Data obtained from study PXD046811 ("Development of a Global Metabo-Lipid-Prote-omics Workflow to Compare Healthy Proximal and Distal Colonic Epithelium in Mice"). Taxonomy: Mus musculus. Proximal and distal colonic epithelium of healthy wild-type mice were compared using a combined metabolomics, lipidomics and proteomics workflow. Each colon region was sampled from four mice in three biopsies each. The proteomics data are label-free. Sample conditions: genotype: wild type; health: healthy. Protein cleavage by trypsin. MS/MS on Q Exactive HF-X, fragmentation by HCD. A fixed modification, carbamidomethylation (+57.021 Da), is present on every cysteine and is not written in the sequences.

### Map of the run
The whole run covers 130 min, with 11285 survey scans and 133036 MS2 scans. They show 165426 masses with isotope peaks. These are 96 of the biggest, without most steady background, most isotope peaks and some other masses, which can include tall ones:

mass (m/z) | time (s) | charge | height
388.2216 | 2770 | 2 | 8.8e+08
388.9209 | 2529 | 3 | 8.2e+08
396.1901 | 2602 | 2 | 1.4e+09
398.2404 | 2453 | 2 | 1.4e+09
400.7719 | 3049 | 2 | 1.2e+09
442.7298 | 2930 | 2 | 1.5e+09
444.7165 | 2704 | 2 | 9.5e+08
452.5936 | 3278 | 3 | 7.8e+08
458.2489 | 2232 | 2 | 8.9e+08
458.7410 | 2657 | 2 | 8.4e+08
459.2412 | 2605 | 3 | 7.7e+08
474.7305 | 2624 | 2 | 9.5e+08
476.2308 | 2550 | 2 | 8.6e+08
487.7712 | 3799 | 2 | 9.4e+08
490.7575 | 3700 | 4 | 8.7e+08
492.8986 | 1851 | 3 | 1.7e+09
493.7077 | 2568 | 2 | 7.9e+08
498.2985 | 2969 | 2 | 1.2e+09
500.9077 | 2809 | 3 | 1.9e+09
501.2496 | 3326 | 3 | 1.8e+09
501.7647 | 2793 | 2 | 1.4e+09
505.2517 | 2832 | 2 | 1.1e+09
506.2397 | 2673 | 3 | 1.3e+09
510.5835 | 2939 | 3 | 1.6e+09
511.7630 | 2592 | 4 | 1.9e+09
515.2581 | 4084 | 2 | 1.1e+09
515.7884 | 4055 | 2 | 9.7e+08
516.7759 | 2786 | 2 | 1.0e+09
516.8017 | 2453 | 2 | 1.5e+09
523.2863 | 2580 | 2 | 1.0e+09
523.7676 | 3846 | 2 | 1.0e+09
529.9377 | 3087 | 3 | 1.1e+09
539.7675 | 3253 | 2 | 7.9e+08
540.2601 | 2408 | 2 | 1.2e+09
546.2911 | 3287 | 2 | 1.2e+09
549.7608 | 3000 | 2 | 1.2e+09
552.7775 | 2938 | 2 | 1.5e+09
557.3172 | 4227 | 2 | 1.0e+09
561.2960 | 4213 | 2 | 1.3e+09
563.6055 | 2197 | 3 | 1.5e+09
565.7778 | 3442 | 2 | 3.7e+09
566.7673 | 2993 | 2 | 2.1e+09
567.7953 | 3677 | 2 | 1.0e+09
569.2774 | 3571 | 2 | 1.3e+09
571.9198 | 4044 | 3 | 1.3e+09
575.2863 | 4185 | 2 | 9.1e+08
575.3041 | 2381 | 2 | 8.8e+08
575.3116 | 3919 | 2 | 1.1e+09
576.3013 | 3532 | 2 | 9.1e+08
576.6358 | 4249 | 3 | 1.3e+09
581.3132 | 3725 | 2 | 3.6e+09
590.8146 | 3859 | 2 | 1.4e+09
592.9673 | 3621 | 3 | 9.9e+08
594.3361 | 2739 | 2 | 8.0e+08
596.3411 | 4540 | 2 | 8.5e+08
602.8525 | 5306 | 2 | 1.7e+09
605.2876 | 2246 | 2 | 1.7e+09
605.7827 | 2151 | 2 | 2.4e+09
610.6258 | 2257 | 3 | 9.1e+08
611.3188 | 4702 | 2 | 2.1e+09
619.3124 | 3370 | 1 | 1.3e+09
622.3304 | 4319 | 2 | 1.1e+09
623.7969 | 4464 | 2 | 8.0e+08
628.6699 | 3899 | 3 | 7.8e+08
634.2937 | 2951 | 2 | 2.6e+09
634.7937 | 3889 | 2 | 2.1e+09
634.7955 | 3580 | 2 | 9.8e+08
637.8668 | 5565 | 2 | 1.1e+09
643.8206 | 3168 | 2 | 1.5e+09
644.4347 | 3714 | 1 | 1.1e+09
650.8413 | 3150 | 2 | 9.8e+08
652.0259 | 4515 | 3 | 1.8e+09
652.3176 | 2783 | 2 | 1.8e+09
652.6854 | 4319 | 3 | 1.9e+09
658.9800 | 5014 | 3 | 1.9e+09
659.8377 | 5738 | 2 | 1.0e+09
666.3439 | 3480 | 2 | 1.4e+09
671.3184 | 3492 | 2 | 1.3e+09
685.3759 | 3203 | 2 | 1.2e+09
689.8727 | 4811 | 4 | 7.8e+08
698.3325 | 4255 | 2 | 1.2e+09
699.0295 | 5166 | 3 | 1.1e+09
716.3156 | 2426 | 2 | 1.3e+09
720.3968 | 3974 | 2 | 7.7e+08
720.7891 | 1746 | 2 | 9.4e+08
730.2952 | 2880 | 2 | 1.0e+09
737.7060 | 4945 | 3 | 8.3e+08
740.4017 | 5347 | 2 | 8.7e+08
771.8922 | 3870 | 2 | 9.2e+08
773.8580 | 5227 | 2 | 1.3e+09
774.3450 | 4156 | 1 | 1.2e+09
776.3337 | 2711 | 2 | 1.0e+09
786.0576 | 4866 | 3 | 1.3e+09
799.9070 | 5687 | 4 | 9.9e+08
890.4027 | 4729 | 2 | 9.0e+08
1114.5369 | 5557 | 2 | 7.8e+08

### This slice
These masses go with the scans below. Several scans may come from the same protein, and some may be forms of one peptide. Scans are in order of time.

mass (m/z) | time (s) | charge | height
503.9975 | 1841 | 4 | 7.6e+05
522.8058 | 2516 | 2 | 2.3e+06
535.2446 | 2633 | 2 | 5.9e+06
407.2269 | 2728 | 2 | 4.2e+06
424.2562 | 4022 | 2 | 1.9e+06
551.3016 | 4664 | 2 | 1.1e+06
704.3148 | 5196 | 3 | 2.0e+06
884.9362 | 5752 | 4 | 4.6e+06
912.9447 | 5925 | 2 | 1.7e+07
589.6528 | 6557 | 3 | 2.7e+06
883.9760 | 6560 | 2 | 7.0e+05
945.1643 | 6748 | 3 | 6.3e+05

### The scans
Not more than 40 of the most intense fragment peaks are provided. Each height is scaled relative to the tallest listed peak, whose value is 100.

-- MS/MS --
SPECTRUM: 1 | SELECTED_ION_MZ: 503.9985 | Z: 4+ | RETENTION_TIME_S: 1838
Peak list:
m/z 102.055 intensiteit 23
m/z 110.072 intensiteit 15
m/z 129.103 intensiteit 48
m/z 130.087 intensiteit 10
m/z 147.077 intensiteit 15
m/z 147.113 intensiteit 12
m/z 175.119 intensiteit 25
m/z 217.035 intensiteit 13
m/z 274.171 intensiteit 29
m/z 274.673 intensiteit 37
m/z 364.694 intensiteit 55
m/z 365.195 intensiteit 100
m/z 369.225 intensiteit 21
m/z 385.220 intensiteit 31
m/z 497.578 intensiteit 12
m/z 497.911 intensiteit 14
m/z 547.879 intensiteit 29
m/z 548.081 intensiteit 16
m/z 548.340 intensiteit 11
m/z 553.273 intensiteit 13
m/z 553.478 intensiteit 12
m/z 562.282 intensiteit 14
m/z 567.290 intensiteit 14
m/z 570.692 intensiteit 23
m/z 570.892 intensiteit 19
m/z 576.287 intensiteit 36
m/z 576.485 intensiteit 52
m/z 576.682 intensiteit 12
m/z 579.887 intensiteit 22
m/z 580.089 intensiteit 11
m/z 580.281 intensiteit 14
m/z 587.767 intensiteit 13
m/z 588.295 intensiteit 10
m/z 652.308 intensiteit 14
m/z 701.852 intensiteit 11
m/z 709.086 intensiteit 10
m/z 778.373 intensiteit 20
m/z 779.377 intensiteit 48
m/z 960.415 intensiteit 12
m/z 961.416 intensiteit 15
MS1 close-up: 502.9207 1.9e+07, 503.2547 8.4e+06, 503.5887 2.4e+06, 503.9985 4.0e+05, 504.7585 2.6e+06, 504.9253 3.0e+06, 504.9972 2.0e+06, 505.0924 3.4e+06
Fragment ions: {"175.119": "y1", "369.225": "y3", "102.055": "E immonium"}
Sequence: KRDQEQVEAEGESSAPPR
Conf.: uncertain, 50%
Could also be: LVADKLIFHNSCFCCK at M+1 (outside chance, 5%)
The fragments do not clearly separate these candidates.
Source protein: DET1- and DDB1-associated protein 1 (Dda1, Q9D9Z5), if the peptide is right

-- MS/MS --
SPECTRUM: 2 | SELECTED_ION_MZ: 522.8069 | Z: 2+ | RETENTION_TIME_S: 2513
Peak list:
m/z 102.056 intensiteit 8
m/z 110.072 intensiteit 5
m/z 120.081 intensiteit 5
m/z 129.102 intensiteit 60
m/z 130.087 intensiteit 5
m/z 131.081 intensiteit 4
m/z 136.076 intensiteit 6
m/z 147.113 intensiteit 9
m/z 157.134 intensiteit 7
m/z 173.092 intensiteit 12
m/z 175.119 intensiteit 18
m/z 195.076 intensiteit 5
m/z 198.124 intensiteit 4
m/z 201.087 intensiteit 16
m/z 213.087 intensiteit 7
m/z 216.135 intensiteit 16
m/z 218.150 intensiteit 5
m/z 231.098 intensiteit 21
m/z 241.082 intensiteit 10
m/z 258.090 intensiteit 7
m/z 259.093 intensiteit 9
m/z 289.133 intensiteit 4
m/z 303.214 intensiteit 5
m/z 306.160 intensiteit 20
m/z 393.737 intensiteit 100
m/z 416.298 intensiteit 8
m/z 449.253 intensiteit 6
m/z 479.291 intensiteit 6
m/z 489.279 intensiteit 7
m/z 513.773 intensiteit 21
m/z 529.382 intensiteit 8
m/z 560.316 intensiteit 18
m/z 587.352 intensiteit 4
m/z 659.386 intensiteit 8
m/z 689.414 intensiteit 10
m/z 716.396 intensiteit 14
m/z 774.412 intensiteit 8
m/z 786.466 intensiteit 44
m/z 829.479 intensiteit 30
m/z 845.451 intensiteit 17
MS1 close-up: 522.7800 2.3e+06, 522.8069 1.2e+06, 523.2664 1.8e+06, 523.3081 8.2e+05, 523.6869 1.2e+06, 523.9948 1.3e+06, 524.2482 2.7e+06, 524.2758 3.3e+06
Fragment ions: {"147.113": "y1", "218.150": "y2", "587.352": "y5", "716.396": "y6", "829.479": "y7", "479.291": "y8^2", "216.135": "b2", "129.102": "y1-18", "130.087": "y1-17", "198.124": "b2-18", "102.056": "E immonium"}
Sequence: SKLEQQLAK
Conf.: secure, 99%
Source protein: Coronin-1C (Coro1c, Q9WUM4)

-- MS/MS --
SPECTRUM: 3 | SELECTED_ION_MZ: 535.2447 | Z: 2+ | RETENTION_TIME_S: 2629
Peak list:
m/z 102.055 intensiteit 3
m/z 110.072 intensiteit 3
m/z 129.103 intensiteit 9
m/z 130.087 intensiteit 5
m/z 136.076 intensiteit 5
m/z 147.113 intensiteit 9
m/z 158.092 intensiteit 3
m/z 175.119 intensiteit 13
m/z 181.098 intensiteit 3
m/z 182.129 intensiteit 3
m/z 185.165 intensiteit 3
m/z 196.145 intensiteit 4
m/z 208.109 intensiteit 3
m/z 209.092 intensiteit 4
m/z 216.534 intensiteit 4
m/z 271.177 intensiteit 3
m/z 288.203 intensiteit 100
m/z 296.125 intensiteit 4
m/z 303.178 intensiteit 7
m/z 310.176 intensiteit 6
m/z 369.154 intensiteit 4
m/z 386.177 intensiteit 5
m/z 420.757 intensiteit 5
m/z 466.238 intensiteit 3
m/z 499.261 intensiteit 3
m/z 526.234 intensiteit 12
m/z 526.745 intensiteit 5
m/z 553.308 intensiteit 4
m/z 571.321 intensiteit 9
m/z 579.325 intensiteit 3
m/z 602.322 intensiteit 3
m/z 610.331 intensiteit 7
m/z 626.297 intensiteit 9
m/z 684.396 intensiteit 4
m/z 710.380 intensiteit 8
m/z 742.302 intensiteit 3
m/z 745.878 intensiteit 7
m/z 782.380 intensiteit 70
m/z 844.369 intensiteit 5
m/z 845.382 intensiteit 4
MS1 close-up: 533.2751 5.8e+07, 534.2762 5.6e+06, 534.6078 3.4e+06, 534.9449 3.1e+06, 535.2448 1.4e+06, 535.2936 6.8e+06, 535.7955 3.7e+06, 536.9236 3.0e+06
Fragment ions: {"147.113": "y1", "310.176": "y2", "626.297": "y5", "844.369": "y7", "129.103": "y1-18", "130.087": "y1-17", "208.109": "b2-18", "209.092": "b2-17", "296.125": "b3-17", "742.302": "b7-18", "526.234": "precursor-18^2", "136.076": "Y immonium"}
Sequence: QPSMGCVYK
Conf.: secure, 99%
Source protein: Nicotinate phosphoribosyltransferase (Naprt, Q8CC86)

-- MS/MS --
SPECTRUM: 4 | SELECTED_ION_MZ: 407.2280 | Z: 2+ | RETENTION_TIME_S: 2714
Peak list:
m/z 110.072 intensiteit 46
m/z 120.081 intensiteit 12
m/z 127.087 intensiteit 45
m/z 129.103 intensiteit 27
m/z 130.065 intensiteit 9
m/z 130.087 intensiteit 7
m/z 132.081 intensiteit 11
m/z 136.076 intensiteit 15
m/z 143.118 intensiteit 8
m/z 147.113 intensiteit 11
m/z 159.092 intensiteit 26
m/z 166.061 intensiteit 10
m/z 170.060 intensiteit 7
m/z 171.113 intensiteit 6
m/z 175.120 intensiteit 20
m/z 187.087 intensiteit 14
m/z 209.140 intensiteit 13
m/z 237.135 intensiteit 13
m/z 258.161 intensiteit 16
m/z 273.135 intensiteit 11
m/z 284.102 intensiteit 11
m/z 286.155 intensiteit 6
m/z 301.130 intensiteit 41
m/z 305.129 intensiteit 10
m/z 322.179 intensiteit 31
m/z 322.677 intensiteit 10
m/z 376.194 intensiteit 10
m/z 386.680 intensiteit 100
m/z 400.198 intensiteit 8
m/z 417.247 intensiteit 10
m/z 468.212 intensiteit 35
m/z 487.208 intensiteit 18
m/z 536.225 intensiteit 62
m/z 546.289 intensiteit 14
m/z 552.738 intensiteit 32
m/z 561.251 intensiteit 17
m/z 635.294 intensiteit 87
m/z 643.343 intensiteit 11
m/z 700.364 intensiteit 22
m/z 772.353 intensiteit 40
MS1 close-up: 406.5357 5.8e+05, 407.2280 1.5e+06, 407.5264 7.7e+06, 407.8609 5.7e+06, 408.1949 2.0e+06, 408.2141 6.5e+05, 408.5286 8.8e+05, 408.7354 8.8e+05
Fragment ions: {"175.120": "y1", "417.247": "y3", "546.289": "y4", "643.343": "y5", "322.179": "y5^2", "700.364": "y6", "171.113": "b2", "286.155": "y2-18", "143.118": "a2"}
Sequence: LGPEIER
Conf.: probable, 90%
Source protein: Alpha-N-acetylgalactosaminide alpha-2,6-sialyltransferase 6 (St6galnac6, Q9JM95)
Likely also present: VWYHVCSNR, charge 3, m/z 407.53; its peaks: y3 376.194, y4 536.225, y5 635.294, y6 772.353

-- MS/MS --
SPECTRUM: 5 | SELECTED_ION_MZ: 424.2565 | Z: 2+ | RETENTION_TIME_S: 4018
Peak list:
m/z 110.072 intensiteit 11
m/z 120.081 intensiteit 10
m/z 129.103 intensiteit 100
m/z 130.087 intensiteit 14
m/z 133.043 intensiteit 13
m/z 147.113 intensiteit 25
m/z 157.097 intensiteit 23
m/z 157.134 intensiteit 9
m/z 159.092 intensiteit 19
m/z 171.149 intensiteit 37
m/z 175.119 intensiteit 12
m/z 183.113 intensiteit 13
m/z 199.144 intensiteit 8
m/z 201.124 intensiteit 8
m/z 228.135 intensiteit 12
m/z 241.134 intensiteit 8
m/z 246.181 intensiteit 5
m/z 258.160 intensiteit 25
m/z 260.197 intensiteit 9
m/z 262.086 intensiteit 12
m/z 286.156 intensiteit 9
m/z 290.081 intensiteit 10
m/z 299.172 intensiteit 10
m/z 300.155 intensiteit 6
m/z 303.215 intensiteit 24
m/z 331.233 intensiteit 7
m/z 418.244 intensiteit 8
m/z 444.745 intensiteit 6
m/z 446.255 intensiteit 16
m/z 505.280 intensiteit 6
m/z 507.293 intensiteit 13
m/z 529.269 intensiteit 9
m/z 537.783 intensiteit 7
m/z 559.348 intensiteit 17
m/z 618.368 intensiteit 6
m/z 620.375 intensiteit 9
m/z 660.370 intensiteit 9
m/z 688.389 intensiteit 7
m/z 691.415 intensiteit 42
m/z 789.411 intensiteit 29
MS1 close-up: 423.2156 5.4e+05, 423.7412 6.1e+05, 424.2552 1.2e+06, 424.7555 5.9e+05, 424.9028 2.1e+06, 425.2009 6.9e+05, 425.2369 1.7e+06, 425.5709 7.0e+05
Fragment ions: {"147.113": "y1", "246.181": "y2", "507.293": "y4", "620.375": "y5", "691.415": "y6", "157.097": "b2", "228.135": "b3", "130.087": "y1-17", "129.103": "a2", "299.172": "int AIN", "120.081": "F immonium"}
Sequence: GVAINFVK
Conf.: secure, 99%
Source protein: Eukaryotic initiation factor 4A-III (Eif4a3, Q91VC3)

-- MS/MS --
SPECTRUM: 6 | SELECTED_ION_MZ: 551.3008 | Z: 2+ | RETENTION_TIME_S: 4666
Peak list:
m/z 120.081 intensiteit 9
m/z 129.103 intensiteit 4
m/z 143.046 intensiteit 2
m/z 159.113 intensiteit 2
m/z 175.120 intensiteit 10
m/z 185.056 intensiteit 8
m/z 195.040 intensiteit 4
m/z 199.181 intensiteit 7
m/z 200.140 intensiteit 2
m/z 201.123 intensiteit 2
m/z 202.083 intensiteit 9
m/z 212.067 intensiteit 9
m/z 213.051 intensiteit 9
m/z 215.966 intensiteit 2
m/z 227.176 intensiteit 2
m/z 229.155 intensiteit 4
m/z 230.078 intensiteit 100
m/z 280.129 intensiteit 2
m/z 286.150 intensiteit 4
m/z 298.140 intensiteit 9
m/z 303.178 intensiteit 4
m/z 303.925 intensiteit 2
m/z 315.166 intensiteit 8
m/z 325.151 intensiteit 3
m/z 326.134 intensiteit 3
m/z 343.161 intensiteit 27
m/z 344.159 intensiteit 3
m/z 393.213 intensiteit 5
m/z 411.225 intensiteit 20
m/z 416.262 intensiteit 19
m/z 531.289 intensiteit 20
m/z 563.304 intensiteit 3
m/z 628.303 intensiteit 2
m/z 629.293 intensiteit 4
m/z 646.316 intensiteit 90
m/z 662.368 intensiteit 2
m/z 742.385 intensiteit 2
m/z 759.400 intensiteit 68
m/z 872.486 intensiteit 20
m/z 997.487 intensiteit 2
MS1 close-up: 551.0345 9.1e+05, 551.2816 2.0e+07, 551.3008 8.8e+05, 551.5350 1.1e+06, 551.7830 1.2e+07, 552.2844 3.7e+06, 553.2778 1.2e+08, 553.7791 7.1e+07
Fragment ions: {"175.120": "y1", "416.262": "y3", "343.161": "b3", "325.151": "b3-18", "326.134": "b3-17", "200.140": "a2", "315.166": "a3"}
Sequence: INDLETQLR
Conf.: favoured, 80%
Could also be: INDLETLQR (outside chance, 10%)
The order of two neighbouring residues is in doubt.
Source protein: Centrosomal protein of 290 kDa (Cep290, Q6A078), if the peptide is right
Likely also present: DNLIDDLQR, charge 2, m/z 551.28; its peaks: b2 230.078, y2 303.178, y4 531.289, y5 646.316, y6 759.400, y7 872.486

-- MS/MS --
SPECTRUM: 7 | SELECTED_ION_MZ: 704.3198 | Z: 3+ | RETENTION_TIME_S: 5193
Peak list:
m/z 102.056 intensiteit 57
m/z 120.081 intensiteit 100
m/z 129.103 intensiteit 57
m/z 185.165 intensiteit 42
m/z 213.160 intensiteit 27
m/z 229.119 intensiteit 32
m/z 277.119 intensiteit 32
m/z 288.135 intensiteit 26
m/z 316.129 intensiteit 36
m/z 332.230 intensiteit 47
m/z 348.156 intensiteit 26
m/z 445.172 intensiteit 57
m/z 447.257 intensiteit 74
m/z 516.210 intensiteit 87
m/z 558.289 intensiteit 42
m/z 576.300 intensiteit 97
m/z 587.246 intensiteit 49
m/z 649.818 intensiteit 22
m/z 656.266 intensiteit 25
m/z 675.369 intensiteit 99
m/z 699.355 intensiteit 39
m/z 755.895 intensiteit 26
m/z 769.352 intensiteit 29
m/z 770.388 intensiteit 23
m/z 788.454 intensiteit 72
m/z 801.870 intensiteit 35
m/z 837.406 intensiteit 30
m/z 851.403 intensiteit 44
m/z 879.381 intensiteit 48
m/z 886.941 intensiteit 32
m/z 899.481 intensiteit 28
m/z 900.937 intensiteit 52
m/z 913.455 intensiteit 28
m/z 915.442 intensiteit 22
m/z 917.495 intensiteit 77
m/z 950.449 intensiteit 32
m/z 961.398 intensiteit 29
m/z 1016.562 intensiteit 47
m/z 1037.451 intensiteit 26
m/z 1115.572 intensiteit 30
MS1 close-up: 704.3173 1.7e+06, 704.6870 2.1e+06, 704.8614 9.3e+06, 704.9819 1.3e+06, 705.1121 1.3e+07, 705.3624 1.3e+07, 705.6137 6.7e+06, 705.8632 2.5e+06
Fragment ions: {"879.381": "y7", "1037.451": "y9", "656.266": "b6", "961.398": "b9", "120.081": "F immonium"}
Sequence: HCPFGGSFALSAGLQDCMR
Conf.: uncertain, 60%
Source protein: Nicotinate phosphoribosyltransferase (Naprt, Q8CC86), if the peptide is right

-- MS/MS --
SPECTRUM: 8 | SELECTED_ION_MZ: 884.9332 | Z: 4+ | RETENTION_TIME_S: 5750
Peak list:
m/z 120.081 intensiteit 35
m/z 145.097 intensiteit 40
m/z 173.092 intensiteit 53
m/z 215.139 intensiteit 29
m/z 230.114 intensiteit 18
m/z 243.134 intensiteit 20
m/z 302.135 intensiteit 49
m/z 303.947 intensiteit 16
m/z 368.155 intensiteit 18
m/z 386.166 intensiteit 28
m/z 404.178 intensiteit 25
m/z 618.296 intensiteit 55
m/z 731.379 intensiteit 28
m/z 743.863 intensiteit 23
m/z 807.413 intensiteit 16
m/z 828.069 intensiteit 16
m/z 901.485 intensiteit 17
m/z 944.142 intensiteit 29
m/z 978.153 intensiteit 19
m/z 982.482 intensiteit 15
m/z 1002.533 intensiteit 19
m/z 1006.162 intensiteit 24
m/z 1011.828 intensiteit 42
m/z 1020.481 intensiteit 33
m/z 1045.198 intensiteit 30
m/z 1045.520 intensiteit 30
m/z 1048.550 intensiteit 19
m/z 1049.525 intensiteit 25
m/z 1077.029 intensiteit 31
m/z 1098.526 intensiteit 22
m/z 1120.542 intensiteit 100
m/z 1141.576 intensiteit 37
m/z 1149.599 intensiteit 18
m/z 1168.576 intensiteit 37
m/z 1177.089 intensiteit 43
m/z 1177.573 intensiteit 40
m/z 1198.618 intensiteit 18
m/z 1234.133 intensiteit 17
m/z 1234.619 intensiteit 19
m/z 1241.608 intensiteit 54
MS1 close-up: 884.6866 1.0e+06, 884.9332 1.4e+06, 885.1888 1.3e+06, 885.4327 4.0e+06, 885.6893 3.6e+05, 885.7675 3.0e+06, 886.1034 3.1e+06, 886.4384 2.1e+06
Fragment ions: {"618.296": "y6", "731.379": "y7", "901.485": "y9", "1002.533": "y10", "1149.599": "y11", "1048.550": "y19^2", "1141.576": "y20^2", "1198.618": "y21^2", "1234.133": "y22^2", "1045.198": "y28^3", "404.178": "b5", "1011.828": "b29^3", "1045.520": "b30^3", "386.166": "b5-18", "230.114": "int TGA", "120.081": "F immonium"}
Sequence: SSTGAVTTSN[+0.9840]YANWVQEKPDHLFTGLIGGTNNR
Conf.: uncertain, 40%
Could also be: SSTGAVTTSNYAN[+0.9840]WVQEKPDHLFTGLIGGTNNR (outside chance, 20%); SSTGAVTTSNYANWVQEKPDHLFTGLIGGTNNR at M+1 (outside chance, 20%)
Source protein: Anti-human Langerin 2G3 lambda chain (G0YP42)

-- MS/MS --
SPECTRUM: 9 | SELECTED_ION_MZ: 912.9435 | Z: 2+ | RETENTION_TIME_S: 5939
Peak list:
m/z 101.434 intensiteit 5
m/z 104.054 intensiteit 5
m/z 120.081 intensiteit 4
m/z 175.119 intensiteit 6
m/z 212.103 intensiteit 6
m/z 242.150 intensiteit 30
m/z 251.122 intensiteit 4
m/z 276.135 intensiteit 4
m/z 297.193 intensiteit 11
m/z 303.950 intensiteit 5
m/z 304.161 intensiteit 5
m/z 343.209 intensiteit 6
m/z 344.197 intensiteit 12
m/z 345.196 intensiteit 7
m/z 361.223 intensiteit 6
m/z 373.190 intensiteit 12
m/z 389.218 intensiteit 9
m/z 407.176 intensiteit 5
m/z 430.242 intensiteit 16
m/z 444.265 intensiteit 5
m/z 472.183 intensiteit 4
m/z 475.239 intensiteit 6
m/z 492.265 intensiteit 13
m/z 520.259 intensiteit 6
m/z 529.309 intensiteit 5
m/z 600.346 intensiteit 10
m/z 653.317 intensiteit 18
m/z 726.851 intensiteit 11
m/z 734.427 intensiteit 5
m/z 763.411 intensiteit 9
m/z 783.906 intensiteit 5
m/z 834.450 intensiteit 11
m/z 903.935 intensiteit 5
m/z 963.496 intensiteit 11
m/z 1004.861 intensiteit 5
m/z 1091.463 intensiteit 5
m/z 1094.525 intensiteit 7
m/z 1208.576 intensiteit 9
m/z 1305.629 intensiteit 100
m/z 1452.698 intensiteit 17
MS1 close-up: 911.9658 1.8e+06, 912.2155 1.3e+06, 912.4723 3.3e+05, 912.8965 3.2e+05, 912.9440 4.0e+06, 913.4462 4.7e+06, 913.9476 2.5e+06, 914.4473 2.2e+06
Fragment ions: {"175.119": "y1", "343.209": "y3", "430.242": "y4", "529.309": "y5", "600.346": "y6", "763.411": "y7", "834.450": "y8", "963.496": "y9", "1094.525": "y10", "1208.576": "y11", "1305.629": "y12", "653.317": "y12^2", "1452.698": "y13", "726.851": "y13^2", "242.150": "b3", "373.190": "b4", "520.259": "b5", "345.196": "a4", "492.265": "a5", "903.935": "precursor-18^2", "212.103": "int PN", "104.054": "M immonium", "120.081": "F immonium"}
Sequence: AGLMFPNMEAYAVSPAR
Conf.: secure, 99%
Source protein: Alpha-N-acetylgalactosaminide alpha-2,6-sialyltransferase 6 (St6galnac6, Q9JM95)

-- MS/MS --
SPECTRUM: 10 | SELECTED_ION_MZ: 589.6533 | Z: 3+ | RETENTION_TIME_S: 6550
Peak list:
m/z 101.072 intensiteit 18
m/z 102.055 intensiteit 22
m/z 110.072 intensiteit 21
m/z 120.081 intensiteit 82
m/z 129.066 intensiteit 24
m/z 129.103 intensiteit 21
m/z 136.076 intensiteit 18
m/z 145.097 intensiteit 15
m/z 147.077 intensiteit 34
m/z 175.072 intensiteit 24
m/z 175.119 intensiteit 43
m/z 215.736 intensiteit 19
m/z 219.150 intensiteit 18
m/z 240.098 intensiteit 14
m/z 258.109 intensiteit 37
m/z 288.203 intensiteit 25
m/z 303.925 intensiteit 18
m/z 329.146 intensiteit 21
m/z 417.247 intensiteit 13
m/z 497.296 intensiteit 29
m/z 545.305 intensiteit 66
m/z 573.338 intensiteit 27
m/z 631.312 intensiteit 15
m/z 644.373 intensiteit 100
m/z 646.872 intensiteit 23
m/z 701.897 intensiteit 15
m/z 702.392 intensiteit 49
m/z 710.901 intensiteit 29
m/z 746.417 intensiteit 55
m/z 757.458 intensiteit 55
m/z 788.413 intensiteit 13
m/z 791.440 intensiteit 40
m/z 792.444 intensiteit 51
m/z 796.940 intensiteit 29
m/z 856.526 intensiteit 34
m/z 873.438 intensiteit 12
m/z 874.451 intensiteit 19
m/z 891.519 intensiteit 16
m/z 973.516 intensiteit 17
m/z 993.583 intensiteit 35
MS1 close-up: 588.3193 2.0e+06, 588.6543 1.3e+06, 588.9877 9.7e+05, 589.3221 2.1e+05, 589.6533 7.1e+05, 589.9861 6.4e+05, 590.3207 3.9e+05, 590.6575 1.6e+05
Fragment ions: {"175.119": "y1", "573.338": "y5", "644.373": "y6", "757.458": "y7", "856.526": "y8", "993.583": "y9", "497.296": "y9^2", "646.872": "y12^2", "710.901": "y13^2", "746.417": "y14^2", "796.940": "y15^2", "175.072": "b2", "701.897": "y13-18^2", "702.392": "y13-17^2", "258.109": "b3-18", "329.146": "b4-18", "788.413": "b16-17^2", "147.077": "a2", "129.066": "int AG", "101.072": "Q immonium", "102.055": "E immonium", "110.072": "H immonium"}
Sequence: SSTAQEAVHVIAGLLDR
Conf.: secure, 99%
Source protein: Secernin-2 (Scrn2, Q8VCA8)
Likely also present: MKEEIIEVFVQELR, charge 3, m/z 588.32; its peaks: y2 288.203, y3 417.247, y4 545.305, b5 631.312, y6 791.440, b7 873.438

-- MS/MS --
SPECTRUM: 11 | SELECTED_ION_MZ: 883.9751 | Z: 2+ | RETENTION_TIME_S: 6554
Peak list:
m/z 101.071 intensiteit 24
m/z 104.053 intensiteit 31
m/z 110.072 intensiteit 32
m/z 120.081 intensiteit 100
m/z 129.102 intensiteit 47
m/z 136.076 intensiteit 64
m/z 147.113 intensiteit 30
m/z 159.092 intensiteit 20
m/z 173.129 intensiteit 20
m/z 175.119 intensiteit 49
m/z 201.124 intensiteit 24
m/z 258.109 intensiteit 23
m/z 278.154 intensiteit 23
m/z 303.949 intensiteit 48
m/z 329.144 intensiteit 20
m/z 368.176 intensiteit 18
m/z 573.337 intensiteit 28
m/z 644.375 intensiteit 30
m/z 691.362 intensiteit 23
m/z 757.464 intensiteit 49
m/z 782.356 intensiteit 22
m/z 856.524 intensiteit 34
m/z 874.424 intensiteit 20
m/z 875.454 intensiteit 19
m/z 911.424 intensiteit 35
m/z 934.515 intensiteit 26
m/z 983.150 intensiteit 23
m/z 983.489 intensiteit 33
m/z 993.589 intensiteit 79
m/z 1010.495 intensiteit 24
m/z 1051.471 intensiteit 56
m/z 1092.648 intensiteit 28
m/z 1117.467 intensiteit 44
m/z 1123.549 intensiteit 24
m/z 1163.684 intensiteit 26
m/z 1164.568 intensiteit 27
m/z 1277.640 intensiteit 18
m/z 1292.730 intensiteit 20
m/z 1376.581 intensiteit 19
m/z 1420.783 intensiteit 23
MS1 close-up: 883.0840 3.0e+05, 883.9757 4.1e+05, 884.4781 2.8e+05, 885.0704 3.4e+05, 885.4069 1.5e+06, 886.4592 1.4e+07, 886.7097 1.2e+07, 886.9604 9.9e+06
Same neutral mass as scan 10, in a different charge state and at about the same time. Shared peaks include scan 10's y1, y5, y6, y7, y8 and y9.
Fragment ions: {"175.119": "y1", "573.337": "y5", "644.375": "y6", "757.464": "y7", "856.524": "y8", "993.589": "y9", "1092.648": "y10", "1163.684": "y11", "1292.730": "y12", "1420.783": "y13", "911.424": "b9", "1010.495": "b10", "258.109": "b3-18", "329.144": "b4-18", "875.454": "precursor-17^2", "101.071": "Q immonium", "110.072": "H immonium"}
Sequence: SSTAQEAVHVIAGLLDR
Conf.: secure, 99%
Source protein: Secernin-2 (Scrn2, Q8VCA8)

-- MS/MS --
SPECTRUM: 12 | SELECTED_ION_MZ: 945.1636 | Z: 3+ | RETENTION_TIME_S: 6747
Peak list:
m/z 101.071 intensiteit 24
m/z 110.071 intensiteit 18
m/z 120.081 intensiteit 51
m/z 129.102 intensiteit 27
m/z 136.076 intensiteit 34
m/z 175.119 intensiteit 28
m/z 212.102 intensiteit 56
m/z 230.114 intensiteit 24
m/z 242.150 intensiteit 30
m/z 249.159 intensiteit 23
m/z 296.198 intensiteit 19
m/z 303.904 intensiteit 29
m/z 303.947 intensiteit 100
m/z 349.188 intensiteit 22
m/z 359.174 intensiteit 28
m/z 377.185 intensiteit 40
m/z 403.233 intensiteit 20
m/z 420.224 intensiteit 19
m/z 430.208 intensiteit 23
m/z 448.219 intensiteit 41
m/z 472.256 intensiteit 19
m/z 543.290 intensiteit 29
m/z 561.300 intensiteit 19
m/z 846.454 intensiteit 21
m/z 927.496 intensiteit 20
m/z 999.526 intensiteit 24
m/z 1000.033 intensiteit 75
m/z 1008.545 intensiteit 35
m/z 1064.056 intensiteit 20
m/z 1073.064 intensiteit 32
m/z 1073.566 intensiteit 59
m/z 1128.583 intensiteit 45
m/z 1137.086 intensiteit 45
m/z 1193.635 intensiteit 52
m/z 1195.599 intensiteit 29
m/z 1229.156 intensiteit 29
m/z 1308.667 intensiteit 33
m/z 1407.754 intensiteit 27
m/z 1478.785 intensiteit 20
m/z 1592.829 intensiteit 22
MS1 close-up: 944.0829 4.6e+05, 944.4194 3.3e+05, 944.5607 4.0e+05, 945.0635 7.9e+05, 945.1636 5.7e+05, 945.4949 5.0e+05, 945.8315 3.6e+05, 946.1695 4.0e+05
Fragment ions: {"175.119": "y1", "1195.599": "y10", "1407.754": "y12", "1478.785": "y13", "1592.829": "y14", "846.454": "y15^2", "1008.545": "y18^2", "1073.064": "y19^2", "1137.086": "y20^2", "1193.635": "y21^2", "1229.156": "y22^2", "230.114": "b3", "377.185": "b4", "448.219": "b5", "561.300": "b6", "420.224": "y3-17", "1000.033": "y18-17^2", "1064.056": "y19-18^2", "1128.583": "y20-17^2", "212.102": "b3-18", "359.174": "b4-18", "430.208": "b5-18", "543.290": "b6-18", "349.188": "a4", "242.150": "int LQ", "296.198": "int PVV", "403.233": "int AFAL", "101.071": "Q immonium", "120.081": "F immonium", "136.076": "Y immonium", "1073.566": "y19^2 13C"}
Sequence: ASAFALQEQPVVNAVIDDATKEVVYR
Conf.: secure, 99%
Source protein: Dihydrolipoyllysine-residue succinyltransferase component of 2-oxoglutarate dehydrogenase complex, mitochondrial (Dlst, Q9D2G2)

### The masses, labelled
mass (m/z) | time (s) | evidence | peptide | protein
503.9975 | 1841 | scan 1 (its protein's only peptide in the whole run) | KRDQEQVEAEGESSAPPR (only a guess) | Dda1, if the peptide is right (rests on one peptide)
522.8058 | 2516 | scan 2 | SKLEQQLAK | Coro1c
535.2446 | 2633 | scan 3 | QPSMGCVYK | Naprt
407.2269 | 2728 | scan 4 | LGPEIER | St6galnac6
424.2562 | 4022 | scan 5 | GVAINFVK | Eif4a3
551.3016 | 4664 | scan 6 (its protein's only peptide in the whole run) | INDLETQLR (uncertain) | Cep290, if the peptide is right (rests on one peptide)
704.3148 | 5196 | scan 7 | HCPFGGSFALSAGLQDCMR (uncertain) | Naprt, if the peptide is right
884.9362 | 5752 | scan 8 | SSTGAVTTSN[+0.9840]YANWVQEKPDHLFTGLIGGTNNR (modification uncertain) | Anti-human Langerin 2G3 lambda chain (G0YP42)
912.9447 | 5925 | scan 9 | AGLMFPNMEAYAVSPAR | St6galnac6
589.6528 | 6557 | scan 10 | SSTAQEAVHVIAGLLDR | Scrn2
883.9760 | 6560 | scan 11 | SSTAQEAVHVIAGLLDR | Scrn2
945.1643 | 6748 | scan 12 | ASAFALQEQPVVNAVIDDATKEVVYR | Dlst

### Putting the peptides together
- Scans 4 and 9: 2 peptides of Alpha-N-acetylgalactosaminide alpha-2,6-sialyltransferase 6 (St6galnac6, Q9JM95). These scans cover residues 122-128 and 203-219 of its 333 residues.